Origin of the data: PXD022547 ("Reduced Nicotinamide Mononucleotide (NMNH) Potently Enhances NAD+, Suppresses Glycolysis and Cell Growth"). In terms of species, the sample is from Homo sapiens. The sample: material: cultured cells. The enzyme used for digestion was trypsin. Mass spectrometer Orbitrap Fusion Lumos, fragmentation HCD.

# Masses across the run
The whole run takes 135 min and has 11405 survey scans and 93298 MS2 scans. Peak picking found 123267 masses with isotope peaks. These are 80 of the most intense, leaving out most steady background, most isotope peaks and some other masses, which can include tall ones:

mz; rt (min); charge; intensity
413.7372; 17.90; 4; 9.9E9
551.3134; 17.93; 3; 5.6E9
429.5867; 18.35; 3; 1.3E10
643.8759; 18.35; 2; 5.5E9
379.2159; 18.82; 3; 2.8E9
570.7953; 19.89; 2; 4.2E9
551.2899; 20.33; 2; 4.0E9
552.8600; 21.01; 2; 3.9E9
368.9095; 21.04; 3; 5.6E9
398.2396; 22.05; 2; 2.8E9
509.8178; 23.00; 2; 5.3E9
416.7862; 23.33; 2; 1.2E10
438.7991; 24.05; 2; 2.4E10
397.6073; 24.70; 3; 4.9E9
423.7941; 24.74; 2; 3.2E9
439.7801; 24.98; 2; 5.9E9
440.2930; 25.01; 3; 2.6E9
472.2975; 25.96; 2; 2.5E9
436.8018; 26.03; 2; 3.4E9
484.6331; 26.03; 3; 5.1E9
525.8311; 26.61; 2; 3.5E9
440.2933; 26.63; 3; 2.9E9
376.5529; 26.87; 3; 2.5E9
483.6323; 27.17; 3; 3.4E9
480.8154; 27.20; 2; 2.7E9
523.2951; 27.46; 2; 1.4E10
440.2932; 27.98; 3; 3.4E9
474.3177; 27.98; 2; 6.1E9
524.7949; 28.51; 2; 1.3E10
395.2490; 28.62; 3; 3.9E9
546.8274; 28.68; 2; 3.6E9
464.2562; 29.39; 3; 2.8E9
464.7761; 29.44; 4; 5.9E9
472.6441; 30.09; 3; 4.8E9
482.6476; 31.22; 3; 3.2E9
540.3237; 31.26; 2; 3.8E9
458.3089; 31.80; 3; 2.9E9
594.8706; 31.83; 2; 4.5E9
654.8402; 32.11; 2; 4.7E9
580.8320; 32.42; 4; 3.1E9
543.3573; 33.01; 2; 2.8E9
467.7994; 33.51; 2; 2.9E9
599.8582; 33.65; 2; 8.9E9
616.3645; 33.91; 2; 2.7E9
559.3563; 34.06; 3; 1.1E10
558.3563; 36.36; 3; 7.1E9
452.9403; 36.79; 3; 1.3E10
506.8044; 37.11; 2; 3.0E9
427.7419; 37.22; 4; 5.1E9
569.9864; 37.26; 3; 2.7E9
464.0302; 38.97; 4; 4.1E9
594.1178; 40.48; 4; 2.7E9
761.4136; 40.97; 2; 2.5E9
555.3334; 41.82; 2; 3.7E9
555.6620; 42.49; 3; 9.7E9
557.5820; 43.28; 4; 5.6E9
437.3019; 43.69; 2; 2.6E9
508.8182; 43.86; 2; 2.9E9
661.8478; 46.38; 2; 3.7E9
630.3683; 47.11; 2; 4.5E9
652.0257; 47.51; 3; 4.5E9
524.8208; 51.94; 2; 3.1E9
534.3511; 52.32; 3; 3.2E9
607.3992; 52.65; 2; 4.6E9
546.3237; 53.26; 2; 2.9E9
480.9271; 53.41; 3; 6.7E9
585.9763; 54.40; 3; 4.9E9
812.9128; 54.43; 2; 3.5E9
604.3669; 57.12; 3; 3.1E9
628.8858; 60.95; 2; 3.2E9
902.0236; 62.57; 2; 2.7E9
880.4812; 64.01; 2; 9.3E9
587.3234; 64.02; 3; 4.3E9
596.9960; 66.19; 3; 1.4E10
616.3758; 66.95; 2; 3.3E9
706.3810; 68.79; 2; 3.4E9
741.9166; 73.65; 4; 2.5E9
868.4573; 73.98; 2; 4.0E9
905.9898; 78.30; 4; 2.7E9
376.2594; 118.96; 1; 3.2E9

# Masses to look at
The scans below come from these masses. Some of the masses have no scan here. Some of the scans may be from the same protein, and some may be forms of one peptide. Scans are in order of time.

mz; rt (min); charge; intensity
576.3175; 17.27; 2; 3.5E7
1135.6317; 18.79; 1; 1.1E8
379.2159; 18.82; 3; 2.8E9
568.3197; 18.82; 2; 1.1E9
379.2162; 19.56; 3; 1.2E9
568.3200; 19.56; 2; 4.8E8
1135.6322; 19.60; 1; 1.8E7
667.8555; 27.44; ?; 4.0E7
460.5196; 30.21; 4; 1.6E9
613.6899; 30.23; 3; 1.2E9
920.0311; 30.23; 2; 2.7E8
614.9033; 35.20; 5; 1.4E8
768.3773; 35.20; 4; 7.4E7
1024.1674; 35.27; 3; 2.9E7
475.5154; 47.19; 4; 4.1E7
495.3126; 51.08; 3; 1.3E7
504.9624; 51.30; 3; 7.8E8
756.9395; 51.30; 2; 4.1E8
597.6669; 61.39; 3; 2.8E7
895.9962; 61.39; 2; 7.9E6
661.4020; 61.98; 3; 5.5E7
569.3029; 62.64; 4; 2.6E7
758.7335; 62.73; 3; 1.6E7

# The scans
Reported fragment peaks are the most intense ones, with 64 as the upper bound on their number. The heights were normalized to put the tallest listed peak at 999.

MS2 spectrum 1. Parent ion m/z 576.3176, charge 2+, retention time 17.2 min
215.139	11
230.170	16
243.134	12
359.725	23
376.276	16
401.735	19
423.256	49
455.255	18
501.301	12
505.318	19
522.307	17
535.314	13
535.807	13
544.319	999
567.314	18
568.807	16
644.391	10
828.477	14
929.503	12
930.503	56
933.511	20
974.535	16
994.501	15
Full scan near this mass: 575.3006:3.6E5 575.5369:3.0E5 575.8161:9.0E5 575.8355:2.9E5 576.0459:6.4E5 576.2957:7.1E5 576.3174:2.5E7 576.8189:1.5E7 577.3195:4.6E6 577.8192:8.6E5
Peaks accounted for: 376.28 -> y(1) +K[TMT6plex] | 505.32 -> y(2) +E | 455.26 -> y(5)(2+) +TM[Oxidation]R | 243.13 -> b(2) +IE | 644.39 -> y(3)-17 | 423.26 -> y(5)-64(2+) | 215.14 -> a(2) | 544.32 -> precursor-64(2+) | 567.31 -> precursor-18(2+) | 230.17 -> whole tag
What it could be:
1. IETM[Oxidation]REK[TMT6plex] (prob. 60%)
2. something else (prob. 40%)
Protein: Albumin (ALB, P02769, Bos taurus), a common contaminant, if the peptide is right

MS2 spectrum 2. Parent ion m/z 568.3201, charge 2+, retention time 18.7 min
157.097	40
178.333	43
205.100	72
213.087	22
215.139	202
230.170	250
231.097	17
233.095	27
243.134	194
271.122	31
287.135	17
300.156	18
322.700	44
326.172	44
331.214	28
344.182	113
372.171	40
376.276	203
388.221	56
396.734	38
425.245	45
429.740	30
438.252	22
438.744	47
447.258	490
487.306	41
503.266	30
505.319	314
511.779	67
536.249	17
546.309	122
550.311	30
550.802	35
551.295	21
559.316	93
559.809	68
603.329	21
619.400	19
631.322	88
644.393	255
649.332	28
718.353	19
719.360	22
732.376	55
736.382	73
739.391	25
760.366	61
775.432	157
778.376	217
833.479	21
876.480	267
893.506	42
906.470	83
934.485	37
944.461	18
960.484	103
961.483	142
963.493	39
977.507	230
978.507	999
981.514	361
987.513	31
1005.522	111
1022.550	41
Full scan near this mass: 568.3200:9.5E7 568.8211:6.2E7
Peaks accounted for: 376.28 -> y(1) +K[TMT6plex] | 505.32 -> y(2) +E | 396.73 -> y(4)(2+) +MR | 893.51 -> y(5) +T | 447.26 -> y(5)(2+) | 1022.55 -> y(6) +E | 511.78 -> y(6)(2+) | 243.13 -> b(2) +IE | 344.18 -> b(3) +T | 631.32 -> b(5) +MR | 760.37 -> b(6) +E | 487.31 -> y(2)-18 | 644.39 -> y(3)-17 | 775.43 -> y(4)-17 | 388.22 -> y(4)-17(2+) | 876.48 -> y(5)-17 | 438.25 -> y(5)-18(2+) | 438.74 -> y(5)-17(2+) | 1005.52 -> y(6)-17 | 503.27 -> y(6)-17(2+) | 326.17 -> b(3)-18 | 372.17 -> b(6)-17(2+) | 215.14 -> a(2) | 603.33 -> a(5) | 732.38 -> a(6) | 559.32 -> precursor-18(2+) | 559.81 -> precursor-17(2+) | 205.10 -> internal-TM-28 | 213.09 -> internal-ET-18 | 231.10 -> internal-ET | 233.10 -> internal-TM | 230.17 -> whole tag
What it could be:
1. IETMREK[TMT6plex] (prob. 95%)
Protein: Albumin (ALB, P02769, Bos taurus), a common contaminant

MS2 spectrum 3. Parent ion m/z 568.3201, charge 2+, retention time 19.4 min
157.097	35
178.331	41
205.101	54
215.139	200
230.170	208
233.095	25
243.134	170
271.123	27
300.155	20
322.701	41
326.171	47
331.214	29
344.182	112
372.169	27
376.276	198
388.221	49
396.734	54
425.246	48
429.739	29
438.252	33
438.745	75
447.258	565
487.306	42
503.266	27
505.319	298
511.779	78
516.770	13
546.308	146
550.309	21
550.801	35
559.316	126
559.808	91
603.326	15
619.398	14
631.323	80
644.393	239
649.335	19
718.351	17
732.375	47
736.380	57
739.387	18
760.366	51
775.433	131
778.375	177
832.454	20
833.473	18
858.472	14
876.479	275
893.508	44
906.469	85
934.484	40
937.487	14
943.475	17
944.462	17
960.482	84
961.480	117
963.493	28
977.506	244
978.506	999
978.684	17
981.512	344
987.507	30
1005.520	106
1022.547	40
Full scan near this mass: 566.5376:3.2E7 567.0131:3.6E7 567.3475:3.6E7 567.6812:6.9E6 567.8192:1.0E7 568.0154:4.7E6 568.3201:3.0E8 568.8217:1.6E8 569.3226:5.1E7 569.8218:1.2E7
Same precursor as scan 2. Shared peaks include that scan's b(6), y(1), y(2), y(4)(2+), y(5), y(5)(2+), y(6) and y(6)(2+).
Peaks accounted for: 376.28 -> y(1) +K[TMT6plex] | 505.32 -> y(2) +E | 396.73 -> y(4)(2+) +MR | 893.51 -> y(5) +T | 447.26 -> y(5)(2+) | 1022.55 -> y(6) +E | 511.78 -> y(6)(2+) | 243.13 -> b(2) +IE | 344.18 -> b(3) +T | 631.32 -> b(5) +MR | 760.37 -> b(6) +E | 487.31 -> y(2)-18 | 644.39 -> y(3)-17 | 775.43 -> y(4)-17 | 388.22 -> y(4)-17(2+) | 876.48 -> y(5)-17 | 438.25 -> y(5)-18(2+) | 438.75 -> y(5)-17(2+) | 1005.52 -> y(6)-17 | 503.27 -> y(6)-17(2+) | 326.17 -> b(3)-18 | 372.17 -> b(6)-17(2+) | 215.14 -> a(2) | 603.33 -> a(5) | 732.38 -> a(6) | 559.32 -> precursor-18(2+) | 559.81 -> precursor-17(2+) | 205.10 -> internal-TM-28 | 233.10 -> internal-TM | 230.17 -> whole tag
What it could be:
1. IETMREK[TMT6plex] (prob. 95%)
Protein: Albumin (ALB, P02769, Bos taurus), a common contaminant

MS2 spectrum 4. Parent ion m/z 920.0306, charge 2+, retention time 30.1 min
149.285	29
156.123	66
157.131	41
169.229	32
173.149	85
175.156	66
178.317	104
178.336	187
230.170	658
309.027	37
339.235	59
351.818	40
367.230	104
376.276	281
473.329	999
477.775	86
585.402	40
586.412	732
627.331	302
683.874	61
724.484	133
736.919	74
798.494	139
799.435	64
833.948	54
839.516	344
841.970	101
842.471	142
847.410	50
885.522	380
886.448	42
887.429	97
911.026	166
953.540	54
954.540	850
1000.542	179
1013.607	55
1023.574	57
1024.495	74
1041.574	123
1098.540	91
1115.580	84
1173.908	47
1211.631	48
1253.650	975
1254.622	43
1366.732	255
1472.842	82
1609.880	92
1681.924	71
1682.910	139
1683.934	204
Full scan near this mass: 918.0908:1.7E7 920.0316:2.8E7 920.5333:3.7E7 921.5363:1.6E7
Peaks accounted for: 376.28 -> y(1) +K[TMT6plex] | 473.33 -> y(2) +P | 586.41 -> y(3) +L | 798.49 -> y(5) +PD | 885.52 -> y(6) +S | 1000.54 -> y(7) +D | 1115.58 -> y(8) +D | 1472.84 -> y(9) +K[TMT6plex] | 736.92 -> y(9)(2+) | 367.23 -> b(1) +[TMT6plex]-H | 724.48 -> b(2) +K[TMT6plex] | 839.52 -> b(3) +D | 954.54 -> b(4) +D | 1041.57 -> b(5) +S | 1253.65 -> b(7) +PD | 627.33 -> b(7)(2+) | 1366.73 -> b(8) +L | 683.87 -> b(8)(2+) | 1098.54 -> y(8)-17 | 1023.57 -> b(5)-18 | 339.24 -> a(1) | 911.03 -> precursor-18(2+) | 230.17 -> whole tag
What it could be:
1. [TMT6plex]-HK[TMT6plex]DDSPDLPK[TMT6plex] (prob. 99%)
Protein: Albumin (ALB, P02769, Bos taurus), a common contaminant

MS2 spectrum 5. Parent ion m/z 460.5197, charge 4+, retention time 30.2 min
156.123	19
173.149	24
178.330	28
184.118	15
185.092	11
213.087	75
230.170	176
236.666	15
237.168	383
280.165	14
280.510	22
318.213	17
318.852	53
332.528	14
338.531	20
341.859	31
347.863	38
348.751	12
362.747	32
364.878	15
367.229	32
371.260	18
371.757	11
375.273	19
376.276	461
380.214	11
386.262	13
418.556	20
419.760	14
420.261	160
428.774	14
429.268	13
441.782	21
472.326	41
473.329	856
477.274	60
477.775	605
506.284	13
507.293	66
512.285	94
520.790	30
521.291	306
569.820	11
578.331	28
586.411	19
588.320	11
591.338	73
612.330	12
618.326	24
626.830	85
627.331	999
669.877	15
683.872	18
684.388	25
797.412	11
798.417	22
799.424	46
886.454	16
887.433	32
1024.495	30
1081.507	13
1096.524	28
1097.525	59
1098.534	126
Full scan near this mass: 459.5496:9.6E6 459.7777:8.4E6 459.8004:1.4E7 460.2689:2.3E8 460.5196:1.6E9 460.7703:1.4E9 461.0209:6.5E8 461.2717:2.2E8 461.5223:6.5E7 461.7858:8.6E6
The same neutral mass as scan 4, at another charge and at about the same time. Recurring here: that scan's b(1), b(7)(2+), b(8)(2+), y(1), y(2) and y(3).
Peaks accounted for: 376.28 -> y(1) +K[TMT6plex] | 473.33 -> y(2) +P | 237.17 -> y(2)(2+) | 586.41 -> y(3) +L | 367.23 -> b(1) +[TMT6plex]-H | 184.12 -> b(1)(2+) | 362.75 -> b(2)(2+) +K[TMT6plex] | 420.26 -> b(3)(2+) +D | 280.51 -> b(3)(3+) | 477.78 -> b(4)(2+) +D | 318.85 -> b(4)(3+) | 521.29 -> b(5)(2+) +S | 347.86 -> b(5)(3+) | 569.82 -> b(6)(2+) +P | 380.21 -> b(6)(3+) | 627.33 -> b(7)(2+) +D | 418.56 -> b(7)(3+) | 683.87 -> b(8)(2+) +L | 512.29 -> b(5)-18(2+) | 618.33 -> b(7)-18(2+) | 185.09 -> internal-SP | 213.09 -> internal-PD | 588.32 -> internal-K[TMT6plex]DD | 230.17 -> whole tag
What it could be:
1. [TMT6plex]-HK[TMT6plex]DDSPDLPK[TMT6plex] (prob. 99%)
Protein: Albumin (ALB, P02769, Bos taurus), a common contaminant

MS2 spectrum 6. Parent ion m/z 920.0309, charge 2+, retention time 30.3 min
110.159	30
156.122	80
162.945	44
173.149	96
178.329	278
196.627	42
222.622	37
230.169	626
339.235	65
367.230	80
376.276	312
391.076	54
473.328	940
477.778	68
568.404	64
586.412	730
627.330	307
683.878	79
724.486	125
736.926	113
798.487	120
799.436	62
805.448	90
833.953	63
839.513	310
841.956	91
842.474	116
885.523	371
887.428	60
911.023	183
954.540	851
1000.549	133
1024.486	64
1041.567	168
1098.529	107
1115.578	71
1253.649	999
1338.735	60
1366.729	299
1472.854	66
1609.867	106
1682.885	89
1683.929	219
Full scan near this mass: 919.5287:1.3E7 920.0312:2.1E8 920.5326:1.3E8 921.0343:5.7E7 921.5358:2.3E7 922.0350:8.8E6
Same precursor as scan 4 and at about the same time. Shared peaks include scan 4's y(1), y(2), y(3), y(5), y(6), y(7), y(8) and y(9)(2+).
Peaks accounted for: 376.28 -> y(1) +K[TMT6plex] | 473.33 -> y(2) +P | 586.41 -> y(3) +L | 798.49 -> y(5) +PD | 885.52 -> y(6) +S | 1000.55 -> y(7) +D | 1115.58 -> y(8) +D | 736.93 -> y(9)(2+) +K[TMT6plex] | 367.23 -> b(1) +[TMT6plex]-H | 724.49 -> b(2) +K[TMT6plex] | 839.51 -> b(3) +D | 954.54 -> b(4) +D | 1041.57 -> b(5) +S | 1253.65 -> b(7) +PD | 627.33 -> b(7)(2+) | 1366.73 -> b(8) +L | 683.88 -> b(8)(2+) | 568.40 -> y(3)-18 | 339.24 -> a(1) | 1338.74 -> a(8) | 911.02 -> precursor-18(2+) | 230.17 -> whole tag
What it could be:
1. [TMT6plex]-HK[TMT6plex]DDSPDLPK[TMT6plex] (prob. 99%)
Protein: Albumin (ALB, P02769, Bos taurus), a common contaminant

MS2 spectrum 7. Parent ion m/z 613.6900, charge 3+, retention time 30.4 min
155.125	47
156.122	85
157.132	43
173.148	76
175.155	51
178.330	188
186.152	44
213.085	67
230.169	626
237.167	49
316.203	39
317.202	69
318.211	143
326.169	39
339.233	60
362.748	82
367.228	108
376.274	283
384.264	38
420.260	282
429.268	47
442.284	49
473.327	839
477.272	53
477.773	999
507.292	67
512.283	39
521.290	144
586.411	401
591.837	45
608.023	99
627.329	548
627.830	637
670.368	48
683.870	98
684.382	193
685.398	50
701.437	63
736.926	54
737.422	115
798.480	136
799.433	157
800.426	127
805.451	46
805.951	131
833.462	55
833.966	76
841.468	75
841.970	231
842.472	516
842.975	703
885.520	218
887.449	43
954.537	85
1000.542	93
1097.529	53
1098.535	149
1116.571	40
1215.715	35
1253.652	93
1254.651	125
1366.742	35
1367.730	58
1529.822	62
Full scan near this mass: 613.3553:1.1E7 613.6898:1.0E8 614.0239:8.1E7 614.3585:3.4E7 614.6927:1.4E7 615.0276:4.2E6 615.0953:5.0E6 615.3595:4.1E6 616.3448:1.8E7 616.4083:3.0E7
The same neutral mass as scan 6, at another charge and at about the same time. Shared peaks include that scan's b(8), b(8)(2+), y(1), y(2), y(3), y(6), y(7) and y(9)(2+).
Peaks accounted for: 376.27 -> y(1) +K[TMT6plex] | 473.33 -> y(2) +P | 237.17 -> y(2)(2+) | 586.41 -> y(3) +L | 701.44 -> y(4) +D | 885.52 -> y(6) +SP | 1000.54 -> y(7) +D | 736.93 -> y(9)(2+) +K[TMT6plex]D | 367.23 -> b(1) +[TMT6plex]-H | 362.75 -> b(2)(2+) +K[TMT6plex] | 420.26 -> b(3)(2+) +D | 954.54 -> b(4) +D | 477.77 -> b(4)(2+) | 521.29 -> b(5)(2+) +S | 1253.65 -> b(7) +PD | 627.33 -> b(7)(2+) | 1366.74 -> b(8) +L | 683.87 -> b(8)(2+) | 512.28 -> b(5)-18(2+) | 339.23 -> a(1) | 213.09 -> internal-PD | 326.17 -> internal-PDL | 230.17 -> whole tag | 627.83 -> b(7)(2+) isotope | 1254.65 -> b(7) isotope
What it could be:
1. [TMT6plex]-HK[TMT6plex]DDSPDLPK[TMT6plex] (prob. 99%)
Protein: Albumin (ALB, P02769, Bos taurus), a common contaminant

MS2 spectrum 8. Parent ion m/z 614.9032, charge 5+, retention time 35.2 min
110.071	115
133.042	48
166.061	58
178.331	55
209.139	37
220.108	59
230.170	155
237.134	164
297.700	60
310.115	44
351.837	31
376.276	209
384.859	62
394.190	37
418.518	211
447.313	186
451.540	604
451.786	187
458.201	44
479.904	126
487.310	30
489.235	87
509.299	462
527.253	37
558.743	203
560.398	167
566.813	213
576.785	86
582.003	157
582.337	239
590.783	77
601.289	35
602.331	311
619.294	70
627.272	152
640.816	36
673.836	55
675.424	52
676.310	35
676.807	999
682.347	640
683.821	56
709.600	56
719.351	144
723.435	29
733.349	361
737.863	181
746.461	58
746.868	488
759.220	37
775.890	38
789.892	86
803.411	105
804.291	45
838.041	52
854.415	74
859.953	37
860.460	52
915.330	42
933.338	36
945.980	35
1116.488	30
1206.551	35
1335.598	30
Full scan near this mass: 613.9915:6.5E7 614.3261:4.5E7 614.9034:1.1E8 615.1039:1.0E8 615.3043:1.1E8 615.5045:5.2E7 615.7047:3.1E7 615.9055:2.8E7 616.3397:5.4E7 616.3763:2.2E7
Peaks accounted for: 376.28 -> y(1) +K[TMT6plex] | 447.31 -> y(2) +A | 560.40 -> y(3) +L | 675.42 -> y(4) +D | 746.46 -> y(5) +A | 451.79 -> y(6)(2+) +R | 509.30 -> y(7)(2+) +D | 566.81 -> y(8)(2+) +D | 602.33 -> y(9)(2+) +A | 682.35 -> y(10)(2+) +C[Carbamidomethyl] | 746.87 -> y(11)(2+) +E | 803.41 -> y(12)(2+) +L | 859.95 -> y(13)(2+) +L | 945.98 -> y(15)(2+) +GD | 237.13 -> b(2) +VH | 297.70 -> b(3)(2+) +K[TMT6plex] | 723.44 -> b(4) +E | 590.78 -> b(7)(2+) +C[Carbamidomethyl]C[Carbamidomethyl]H | 394.19 -> b(7)(3+) | 619.29 -> b(8)(2+) +G | 676.81 -> b(9)(2+) +D | 451.54 -> b(9)(3+) | 733.35 -> b(10)(2+) +L | 489.24 -> b(10)(3+) | 789.89 -> b(11)(2+) +L | 854.42 -> b(12)(2+) +E | 673.84 -> y(10)-17(2+) | 737.86 -> y(11)-18(2+) | 209.14 -> a(2) | 310.12 -> internal-HGD | 458.20 -> internal-ADDR | 487.31 -> internal-K[TMT6plex]E | 110.07 -> immonium H | 133.04 -> immonium C(cam) | 230.17 -> whole tag | 860.46 -> y(13)(2+) isotope
What it could be:
1. VHK[TMT6plex]EC[Carbamidomethyl]C[Carbamidomethyl]HGDLLEC[Carbamidomethyl]ADDRADLAK[TMT6plex] (prob. 99%)
Protein: Albumin (ALB, P02769, Bos taurus), a common contaminant

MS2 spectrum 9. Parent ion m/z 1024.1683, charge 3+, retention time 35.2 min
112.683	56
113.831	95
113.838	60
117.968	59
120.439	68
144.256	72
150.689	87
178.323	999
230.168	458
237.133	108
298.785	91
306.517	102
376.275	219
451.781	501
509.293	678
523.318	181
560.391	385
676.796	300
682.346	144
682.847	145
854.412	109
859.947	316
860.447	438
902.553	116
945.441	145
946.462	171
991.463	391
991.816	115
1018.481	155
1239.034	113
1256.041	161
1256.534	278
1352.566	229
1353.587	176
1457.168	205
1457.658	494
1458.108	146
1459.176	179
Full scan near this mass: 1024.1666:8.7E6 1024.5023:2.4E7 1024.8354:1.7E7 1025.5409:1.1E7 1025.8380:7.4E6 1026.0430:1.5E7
Same neutral mass as scan 8, in a different charge state and at about the same time. Recurring here: that scan's b(9)(2+), b(12)(2+), y(1), y(3), y(6)(2+), y(7)(2+), y(10)(2+) and y(13)(2+).
Peaks accounted for: 376.28 -> y(1) +K[TMT6plex] | 560.39 -> y(3) +LA | 902.55 -> y(6) +RAD | 451.78 -> y(6)(2+) | 509.29 -> y(7)(2+) +D | 682.35 -> y(10)(2+) +C[Carbamidomethyl]AD | 859.95 -> y(13)(2+) +LLE | 1239.03 -> y(19)(2+) | 237.13 -> b(2) +VH | 1352.57 -> b(9) | 676.80 -> b(9)(2+) | 854.41 -> b(12)(2+) +LLE | 1256.04 -> b(19)(2+) | 1018.48 -> precursor-17(3+) | 230.17 -> whole tag | 682.85 -> y(10)(2+) isotope | 860.45 -> y(13)(2+) isotope | 1256.53 -> b(19)(2+) isotope
What it could be:
1. VHK[TMT6plex]EC[Carbamidomethyl]C[Carbamidomethyl]HGDLLEC[Carbamidomethyl]ADDRADLAK[TMT6plex] (prob. 90%)
Protein: Albumin (ALB, P02769, Bos taurus), a common contaminant

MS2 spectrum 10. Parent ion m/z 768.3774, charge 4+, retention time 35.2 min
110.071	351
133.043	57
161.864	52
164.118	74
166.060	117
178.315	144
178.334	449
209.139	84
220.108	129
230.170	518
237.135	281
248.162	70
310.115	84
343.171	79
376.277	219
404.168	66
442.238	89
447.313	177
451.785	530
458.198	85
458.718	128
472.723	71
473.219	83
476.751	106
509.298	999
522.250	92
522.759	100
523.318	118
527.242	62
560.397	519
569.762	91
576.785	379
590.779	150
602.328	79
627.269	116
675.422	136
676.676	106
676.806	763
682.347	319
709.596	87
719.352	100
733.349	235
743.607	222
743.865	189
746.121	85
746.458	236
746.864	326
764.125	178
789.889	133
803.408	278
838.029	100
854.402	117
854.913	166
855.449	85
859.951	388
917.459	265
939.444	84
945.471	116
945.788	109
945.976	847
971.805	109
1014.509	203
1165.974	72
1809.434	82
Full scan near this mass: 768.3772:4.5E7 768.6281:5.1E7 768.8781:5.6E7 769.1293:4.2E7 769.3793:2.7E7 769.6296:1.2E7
Same neutral mass as scan 8, at another charge and at about the same time. Shared peaks include scan 8's y(6)(2+), y(7)(2+), y(9)(2+), y(10)(2+), y(11)(2+), y(12)(2+), y(13)(2+) and y(15)(2+).
Peaks accounted for: 376.28 -> y(1) +K[TMT6plex] | 447.31 -> y(2) +A | 560.40 -> y(3) +L | 675.42 -> y(4) +D | 746.46 -> y(5) +A | 451.79 -> y(6)(2+) +R | 509.30 -> y(7)(2+) +D | 602.33 -> y(9)(2+) +AD | 682.35 -> y(10)(2+) +C[Carbamidomethyl] | 746.86 -> y(11)(2+) +E | 803.41 -> y(12)(2+) +L | 859.95 -> y(13)(2+) +L | 917.46 -> y(14)(2+) +D | 945.98 -> y(15)(2+) +G | 1014.51 -> y(16)(2+) +H | 676.68 -> y(16)(3+) | 945.47 -> y(20)(3+) | 743.61 -> y(21)(4+) +H | 237.14 -> b(2) +VH | 442.24 -> b(5)(2+) +K[TMT6plex]EC[Carbamidomethyl] | 522.25 -> b(6)(2+) +C[Carbamidomethyl] | 590.78 -> b(7)(2+) +H | 676.81 -> b(9)(2+) +GD | 733.35 -> b(10)(2+) +L | 789.89 -> b(11)(2+) +L | 854.40 -> b(12)(2+) +E | 209.14 -> a(2) | 764.13 -> precursor-17(4+) | 310.12 -> internal-HGD | 343.17 -> internal-DRA | 458.20 -> internal-ADDR | 110.07 -> immonium H | 133.04 -> immonium C(cam) | 230.17 -> whole tag
What it could be:
1. VHK[TMT6plex]EC[Carbamidomethyl]C[Carbamidomethyl]HGDLLEC[Carbamidomethyl]ADDRADLAK[TMT6plex] (prob. 99%)
Protein: Albumin (ALB, P02769, Bos taurus), a common contaminant

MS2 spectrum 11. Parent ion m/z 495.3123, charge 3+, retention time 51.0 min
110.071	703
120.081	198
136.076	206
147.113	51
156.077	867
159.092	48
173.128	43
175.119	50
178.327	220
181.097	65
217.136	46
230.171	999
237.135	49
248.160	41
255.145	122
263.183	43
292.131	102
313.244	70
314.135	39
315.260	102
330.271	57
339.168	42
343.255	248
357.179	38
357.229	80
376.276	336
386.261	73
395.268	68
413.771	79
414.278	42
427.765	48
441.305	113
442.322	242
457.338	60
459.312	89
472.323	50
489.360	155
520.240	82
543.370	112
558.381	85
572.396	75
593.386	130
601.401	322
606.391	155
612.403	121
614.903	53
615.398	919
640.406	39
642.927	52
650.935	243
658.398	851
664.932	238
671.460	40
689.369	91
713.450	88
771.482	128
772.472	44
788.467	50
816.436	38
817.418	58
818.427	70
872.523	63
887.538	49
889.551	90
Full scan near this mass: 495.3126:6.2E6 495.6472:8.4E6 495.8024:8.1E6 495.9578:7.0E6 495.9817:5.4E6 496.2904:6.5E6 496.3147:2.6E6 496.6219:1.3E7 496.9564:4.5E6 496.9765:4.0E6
Peaks accounted for: 156.08 -> y(1) +H | 255.15 -> y(2) +V | 612.40 -> y(3) +K[TMT6plex] | 713.45 -> y(4) +T | 357.23 -> y(4)(2+) | 413.77 -> y(5)(2+) +L | 343.26 -> b(1) +[TMT6plex]-L | 442.32 -> b(2) +V | 543.37 -> b(3) +T | 658.40 -> b(4) +D | 771.48 -> b(5) +L | 872.52 -> b(6) +T | 615.40 -> b(7)(2+) +K[TMT6plex] | 664.93 -> b(8)(2+) +V | 237.14 -> y(2)-18 | 606.39 -> b(7)-18(2+) | 315.26 -> a(1) | 441.31 -> internal-TK[TMT6plex]-18 | 459.31 -> internal-TK[TMT6plex] | 558.38 -> internal-TK[TMT6plex]V | 572.40 -> internal-LTK[TMT6plex] | 110.07 -> immonium H | 230.17 -> whole tag
What it could be:
1. [TMT6plex]-LVTDLTK[TMT6plex]VH (prob. 99%)
Protein: Albumin (ALB, P02769, Bos taurus), a common contaminant

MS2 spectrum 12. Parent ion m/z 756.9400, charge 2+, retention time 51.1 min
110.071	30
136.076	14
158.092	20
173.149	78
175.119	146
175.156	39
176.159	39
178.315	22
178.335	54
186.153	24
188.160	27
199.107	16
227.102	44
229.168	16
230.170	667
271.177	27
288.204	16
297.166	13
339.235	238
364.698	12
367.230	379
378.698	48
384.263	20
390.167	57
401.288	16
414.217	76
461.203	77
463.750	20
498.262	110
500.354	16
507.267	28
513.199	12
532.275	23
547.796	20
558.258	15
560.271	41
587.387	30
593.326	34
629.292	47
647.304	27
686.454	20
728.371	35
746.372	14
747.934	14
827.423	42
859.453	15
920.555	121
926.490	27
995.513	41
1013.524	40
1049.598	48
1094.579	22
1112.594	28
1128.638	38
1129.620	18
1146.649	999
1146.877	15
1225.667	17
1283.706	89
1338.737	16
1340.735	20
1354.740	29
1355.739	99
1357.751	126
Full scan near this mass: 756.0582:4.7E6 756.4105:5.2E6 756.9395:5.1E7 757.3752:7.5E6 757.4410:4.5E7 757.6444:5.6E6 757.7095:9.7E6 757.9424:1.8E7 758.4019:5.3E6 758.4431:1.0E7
Peaks accounted for: 175.12 -> y(1) +R | 288.20 -> y(2) +L | 401.29 -> y(3) +L | 500.35 -> y(4) +V | 587.39 -> y(5) +S | 686.45 -> y(6) +V | 920.56 -> y(8) +YA | 1049.60 -> y(9) +E | 1146.65 -> y(10) +P | 367.23 -> b(1) +[TMT6plex]-H | 593.33 -> b(3) +PE | 827.42 -> b(5) +YA | 414.22 -> b(5)(2+) | 926.49 -> b(6) +V | 463.75 -> b(6)(2+) | 1013.52 -> b(7) +S | 507.27 -> b(7)(2+) | 1112.59 -> b(8) +V | 1225.67 -> b(9) +L | 158.09 -> y(1)-17 | 271.18 -> y(2)-17 | 384.26 -> y(3)-17 | 1128.64 -> y(10)-18 | 1129.62 -> y(10)-17 | 995.51 -> b(7)-18 | 498.26 -> b(7)-18(2+) | 1094.58 -> b(8)-18 | 547.80 -> b(8)-18(2+) | 339.24 -> a(1) | 747.93 -> precursor-18(2+) | 199.11 -> internal-PE-28 | 227.10 -> internal-PE | 390.17 -> internal-PEY | 461.20 -> internal-PEYA | 560.27 -> internal-PEYAV | 647.30 -> internal-PEYAVS | 110.07 -> immonium H | 136.08 -> immonium Y | 230.17 -> whole tag
What it could be:
1. [TMT6plex]-HPEYAVSVLLR (prob. 99%)
Protein: Albumin (ALB, P02769, Bos taurus), a common contaminant

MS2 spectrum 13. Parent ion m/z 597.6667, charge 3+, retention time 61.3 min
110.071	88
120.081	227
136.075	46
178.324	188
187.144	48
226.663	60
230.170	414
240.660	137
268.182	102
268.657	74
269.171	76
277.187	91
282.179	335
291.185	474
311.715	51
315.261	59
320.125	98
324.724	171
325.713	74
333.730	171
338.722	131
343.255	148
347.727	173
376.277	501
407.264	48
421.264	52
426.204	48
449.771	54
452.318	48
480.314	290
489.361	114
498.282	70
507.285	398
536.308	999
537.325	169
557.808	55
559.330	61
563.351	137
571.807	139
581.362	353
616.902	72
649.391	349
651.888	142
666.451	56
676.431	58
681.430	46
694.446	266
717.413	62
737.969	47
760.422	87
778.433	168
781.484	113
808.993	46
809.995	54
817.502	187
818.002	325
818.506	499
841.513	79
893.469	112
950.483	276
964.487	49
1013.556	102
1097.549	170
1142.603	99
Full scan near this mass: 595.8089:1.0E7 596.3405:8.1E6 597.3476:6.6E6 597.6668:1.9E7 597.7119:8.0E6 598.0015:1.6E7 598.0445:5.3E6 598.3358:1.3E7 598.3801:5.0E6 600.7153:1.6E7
Peaks accounted for: 376.28 -> y(1) +K[TMT6plex] | 536.31 -> y(2) +C[Carbamidomethyl] | 268.66 -> y(2)(2+) | 649.39 -> y(3) +L | 778.43 -> y(4) +E | 893.47 -> y(5) +D | 950.48 -> y(6) +G | 1097.55 -> y(7) +F | 343.26 -> b(1) +[TMT6plex]-L | 480.31 -> b(2) +H | 240.66 -> b(2)(2+) | 581.36 -> b(3) +T | 291.19 -> b(3)(2+) | 694.45 -> b(4) +L | 347.73 -> b(4)(2+) | 841.51 -> b(5) +F | 421.26 -> b(5)(2+) | 449.77 -> b(6)(2+) +G | 1013.56 -> b(7) +D | 507.29 -> b(7)(2+) | 1142.60 -> b(8) +E | 571.81 -> b(8)(2+) | 760.42 -> y(4)-18 | 563.35 -> b(3)-18 | 282.18 -> b(3)-18(2+) | 676.43 -> b(4)-18 | 338.72 -> b(4)-18(2+) | 498.28 -> b(7)-18(2+) | 315.26 -> a(1) | 452.32 -> a(2) | 666.45 -> a(4) | 320.13 -> internal-FGD | 110.07 -> immonium H | 120.08 -> immonium F | 230.17 -> whole tag
What it could be:
1. [TMT6plex]-LHTLFGDELC[Carbamidomethyl]K[TMT6plex] (prob. 99%)
Protein: Albumin (ALB, P02769, Bos taurus), a common contaminant

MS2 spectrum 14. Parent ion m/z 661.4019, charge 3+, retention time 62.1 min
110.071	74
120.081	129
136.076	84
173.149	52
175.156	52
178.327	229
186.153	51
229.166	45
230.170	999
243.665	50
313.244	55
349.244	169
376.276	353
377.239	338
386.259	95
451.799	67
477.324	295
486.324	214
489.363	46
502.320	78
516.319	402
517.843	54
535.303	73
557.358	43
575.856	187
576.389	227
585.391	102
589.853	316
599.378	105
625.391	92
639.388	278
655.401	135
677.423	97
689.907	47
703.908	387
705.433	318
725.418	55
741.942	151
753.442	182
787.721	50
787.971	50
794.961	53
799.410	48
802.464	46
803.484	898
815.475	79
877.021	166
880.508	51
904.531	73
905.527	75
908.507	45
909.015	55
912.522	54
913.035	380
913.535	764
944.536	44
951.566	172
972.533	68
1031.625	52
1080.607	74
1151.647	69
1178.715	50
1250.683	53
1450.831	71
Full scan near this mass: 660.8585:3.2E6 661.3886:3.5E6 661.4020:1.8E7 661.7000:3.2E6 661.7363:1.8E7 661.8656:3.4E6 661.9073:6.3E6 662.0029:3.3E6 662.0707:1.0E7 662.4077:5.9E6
Peaks accounted for: 376.28 -> y(1) +K[TMT6plex] | 477.32 -> y(2) +T | 576.39 -> y(3) +V | 705.43 -> y(4) +E | 951.57 -> y(6) +FV | 1080.61 -> y(7) +E | 1151.65 -> y(8) +A | 803.48 -> y(10)(2+) +PK[TMT6plex] | 377.24 -> b(1) +[TMT6plex]-F | 451.80 -> b(4)(2+) +PK[TMT6plex]A | 1031.63 -> b(5) +E | 516.32 -> b(5)(2+) | 589.85 -> b(6)(2+) +F | 639.39 -> b(7)(2+) +V | 703.91 -> b(8)(2+) +E | 753.44 -> b(9)(2+) +V | 794.96 -> b(10)-18(2+) | 349.24 -> a(1) | 655.40 -> precursor-18(3+) | 802.46 -> internal-PK[TMT6plex]AEF | 120.08 -> immonium F | 230.17 -> whole tag
What it could be:
1. [TMT6plex]-FPK[TMT6plex]AEFVEVTK[TMT6plex] (prob. 99%)
Protein: Albumin (ALB, P02769, Bos taurus), a common contaminant

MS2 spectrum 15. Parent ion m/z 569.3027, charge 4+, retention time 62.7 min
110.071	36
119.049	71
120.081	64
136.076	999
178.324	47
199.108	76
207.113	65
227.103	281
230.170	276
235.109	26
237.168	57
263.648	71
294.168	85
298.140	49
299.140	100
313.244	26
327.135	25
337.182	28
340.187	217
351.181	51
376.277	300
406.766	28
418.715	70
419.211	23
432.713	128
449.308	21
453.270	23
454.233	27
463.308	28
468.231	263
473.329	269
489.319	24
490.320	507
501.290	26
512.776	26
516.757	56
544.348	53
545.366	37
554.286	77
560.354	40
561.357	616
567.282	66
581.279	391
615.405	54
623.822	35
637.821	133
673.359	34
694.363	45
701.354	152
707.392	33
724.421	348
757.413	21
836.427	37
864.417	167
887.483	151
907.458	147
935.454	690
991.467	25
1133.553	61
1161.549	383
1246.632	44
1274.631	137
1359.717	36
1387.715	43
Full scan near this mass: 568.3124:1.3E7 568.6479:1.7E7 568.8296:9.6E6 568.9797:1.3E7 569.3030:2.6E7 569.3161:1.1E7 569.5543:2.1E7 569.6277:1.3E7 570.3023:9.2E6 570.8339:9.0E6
Peaks accounted for: 376.28 -> y(1) +K[TMT6plex] | 490.32 -> y(2) +N | 561.36 -> y(3) +A | 724.42 -> y(4) +Y | 887.48 -> y(5) +Y | 294.17 -> b(2) +RH | 554.29 -> b(4) +PY | 701.35 -> b(5) +F | 351.18 -> b(5)(2+) | 864.42 -> b(6) +Y | 432.71 -> b(6)(2+) | 935.45 -> b(7) +A | 468.23 -> b(7)(2+) | 516.76 -> b(8)(2+) +P | 1161.55 -> b(9) +E | 581.28 -> b(9)(2+) | 1274.63 -> b(10) +L | 637.82 -> b(10)(2+) | 1387.72 -> b(11) +L | 694.36 -> b(11)(2+) | 707.39 -> y(4)-17 | 673.36 -> a(5) | 836.43 -> a(6) | 907.46 -> a(7) | 1133.55 -> a(9) | 1246.63 -> a(10) | 1359.72 -> a(11) | 199.11 -> internal-PE-28 | 207.11 -> internal-YA-28 | 227.10 -> internal-PE | 235.11 -> internal-YA | 298.14 -> internal-APE | 299.14 -> internal-YY-28 | 327.14 -> internal-YY | 340.19 -> internal-PEL | 453.27 -> internal-PELL | 110.07 -> immonium H | 120.08 -> immonium F | 136.08 -> immonium Y | 230.17 -> whole tag
What it could be:
1. RHPYFYAPELLYYANK[TMT6plex] (prob. 99%)
Protein: Albumin (ALB, P02769, Bos taurus), a common contaminant

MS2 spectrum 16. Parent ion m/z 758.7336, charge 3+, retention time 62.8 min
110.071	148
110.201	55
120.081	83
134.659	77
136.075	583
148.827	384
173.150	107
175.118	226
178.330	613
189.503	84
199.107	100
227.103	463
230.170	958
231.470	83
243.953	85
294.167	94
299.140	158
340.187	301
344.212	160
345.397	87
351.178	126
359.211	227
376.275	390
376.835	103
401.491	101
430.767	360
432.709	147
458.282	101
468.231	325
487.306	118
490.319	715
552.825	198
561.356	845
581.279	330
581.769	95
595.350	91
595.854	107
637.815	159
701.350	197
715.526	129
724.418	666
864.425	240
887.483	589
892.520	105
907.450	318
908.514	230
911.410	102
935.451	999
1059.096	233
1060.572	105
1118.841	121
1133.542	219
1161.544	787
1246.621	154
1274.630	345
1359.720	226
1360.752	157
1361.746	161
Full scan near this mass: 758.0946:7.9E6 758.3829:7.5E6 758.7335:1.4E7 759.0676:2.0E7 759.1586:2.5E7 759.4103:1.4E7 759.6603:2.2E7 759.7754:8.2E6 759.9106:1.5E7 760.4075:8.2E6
Same neutral mass as scan 15, in a different charge state and at about the same time. Recurring here: scan 15's b(9)(2+), b(10), b(10)(2+), y(1), y(2), y(3), y(4) and y(5).
Peaks accounted for: 376.28 -> y(1) +K[TMT6plex] | 490.32 -> y(2) +N | 561.36 -> y(3) +A | 724.42 -> y(4) +Y | 887.48 -> y(5) +Y | 294.17 -> b(2) +RH | 701.35 -> b(5) +PYF | 351.18 -> b(5)(2+) | 432.71 -> b(6)(2+) +Y | 935.45 -> b(7) +A | 468.23 -> b(7)(2+) | 1161.54 -> b(9) +PE | 581.28 -> b(9)(2+) | 1274.63 -> b(10) +L | 637.82 -> b(10)(2+) | 199.11 -> internal-PE-28 | 227.10 -> internal-PE | 340.19 -> internal-PEL | 110.07 -> immonium H | 120.08 -> immonium F | 136.08 -> immonium Y | 230.17 -> whole tag
What it could be:
1. RHPYFYAPELLYYANK[TMT6plex] (prob. 99%)
Protein: Albumin (ALB, P02769, Bos taurus), a common contaminant

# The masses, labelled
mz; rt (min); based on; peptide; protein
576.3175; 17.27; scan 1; IETM[Oxidation]REK[TMT6plex] (uncertain); ALB of Bos taurus, a contaminant, if the peptide is right
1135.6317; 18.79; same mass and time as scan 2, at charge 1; IETMREK[TMT6plex]; ALB of Bos taurus, a contaminant
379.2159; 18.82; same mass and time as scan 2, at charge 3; IETMREK[TMT6plex]; ALB of Bos taurus, a contaminant
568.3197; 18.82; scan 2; IETMREK[TMT6plex]; ALB of Bos taurus, a contaminant
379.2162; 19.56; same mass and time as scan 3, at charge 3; IETMREK[TMT6plex]; ALB of Bos taurus, a contaminant
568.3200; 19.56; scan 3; IETMREK[TMT6plex]; ALB of Bos taurus, a contaminant
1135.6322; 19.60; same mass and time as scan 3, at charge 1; IETMREK[TMT6plex]; ALB of Bos taurus, a contaminant
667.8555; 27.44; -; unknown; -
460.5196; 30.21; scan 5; [TMT6plex]-HK[TMT6plex]DDSPDLPK[TMT6plex]; ALB of Bos taurus, a contaminant
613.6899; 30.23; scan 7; [TMT6plex]-HK[TMT6plex]DDSPDLPK[TMT6plex]; ALB of Bos taurus, a contaminant
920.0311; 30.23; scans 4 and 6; [TMT6plex]-HK[TMT6plex]DDSPDLPK[TMT6plex]; ALB of Bos taurus, a contaminant
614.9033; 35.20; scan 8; VHK[TMT6plex]EC[Carbamidomethyl]C[Carbamidomethyl]HGDLLEC[Carbamidomethyl]ADDRADLAK[TMT6plex]; ALB of Bos taurus, a contaminant
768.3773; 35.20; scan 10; VHK[TMT6plex]EC[Carbamidomethyl]C[Carbamidomethyl]HGDLLEC[Carbamidomethyl]ADDRADLAK[TMT6plex]; ALB of Bos taurus, a contaminant
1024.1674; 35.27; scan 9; VHK[TMT6plex]EC[Carbamidomethyl]C[Carbamidomethyl]HGDLLEC[Carbamidomethyl]ADDRADLAK[TMT6plex]; ALB of Bos taurus, a contaminant
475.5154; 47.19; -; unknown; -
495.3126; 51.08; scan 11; [TMT6plex]-LVTDLTK[TMT6plex]VH; ALB of Bos taurus, a contaminant
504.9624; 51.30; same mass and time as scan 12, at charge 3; [TMT6plex]-HPEYAVSVLLR; ALB of Bos taurus, a contaminant
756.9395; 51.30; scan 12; [TMT6plex]-HPEYAVSVLLR; ALB of Bos taurus, a contaminant
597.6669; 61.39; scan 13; [TMT6plex]-LHTLFGDELC[Carbamidomethyl]K[TMT6plex]; ALB of Bos taurus, a contaminant
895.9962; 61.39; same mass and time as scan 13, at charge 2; [TMT6plex]-LHTLFGDELC[Carbamidomethyl]K[TMT6plex]; ALB of Bos taurus, a contaminant
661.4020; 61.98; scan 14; [TMT6plex]-FPK[TMT6plex]AEFVEVTK[TMT6plex]; ALB of Bos taurus, a contaminant
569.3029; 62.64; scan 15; RHPYFYAPELLYYANK[TMT6plex]; ALB of Bos taurus, a contaminant
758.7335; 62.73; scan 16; RHPYFYAPELLYYANK[TMT6plex]; ALB of Bos taurus, a contaminant

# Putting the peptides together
- Scans 2, 3, 4, 5, 6, 7, 8, 9, 10, 11, 12, 13, 14, 15 and 16: 8 peptides of Albumin (ALB, P02769, Bos taurus), a common contaminant. These scans cover residues 90-100, 129-138, 168-183, 205-211, 246-285 and 361-371 of its 607 residues. Scan 1 may belong here too.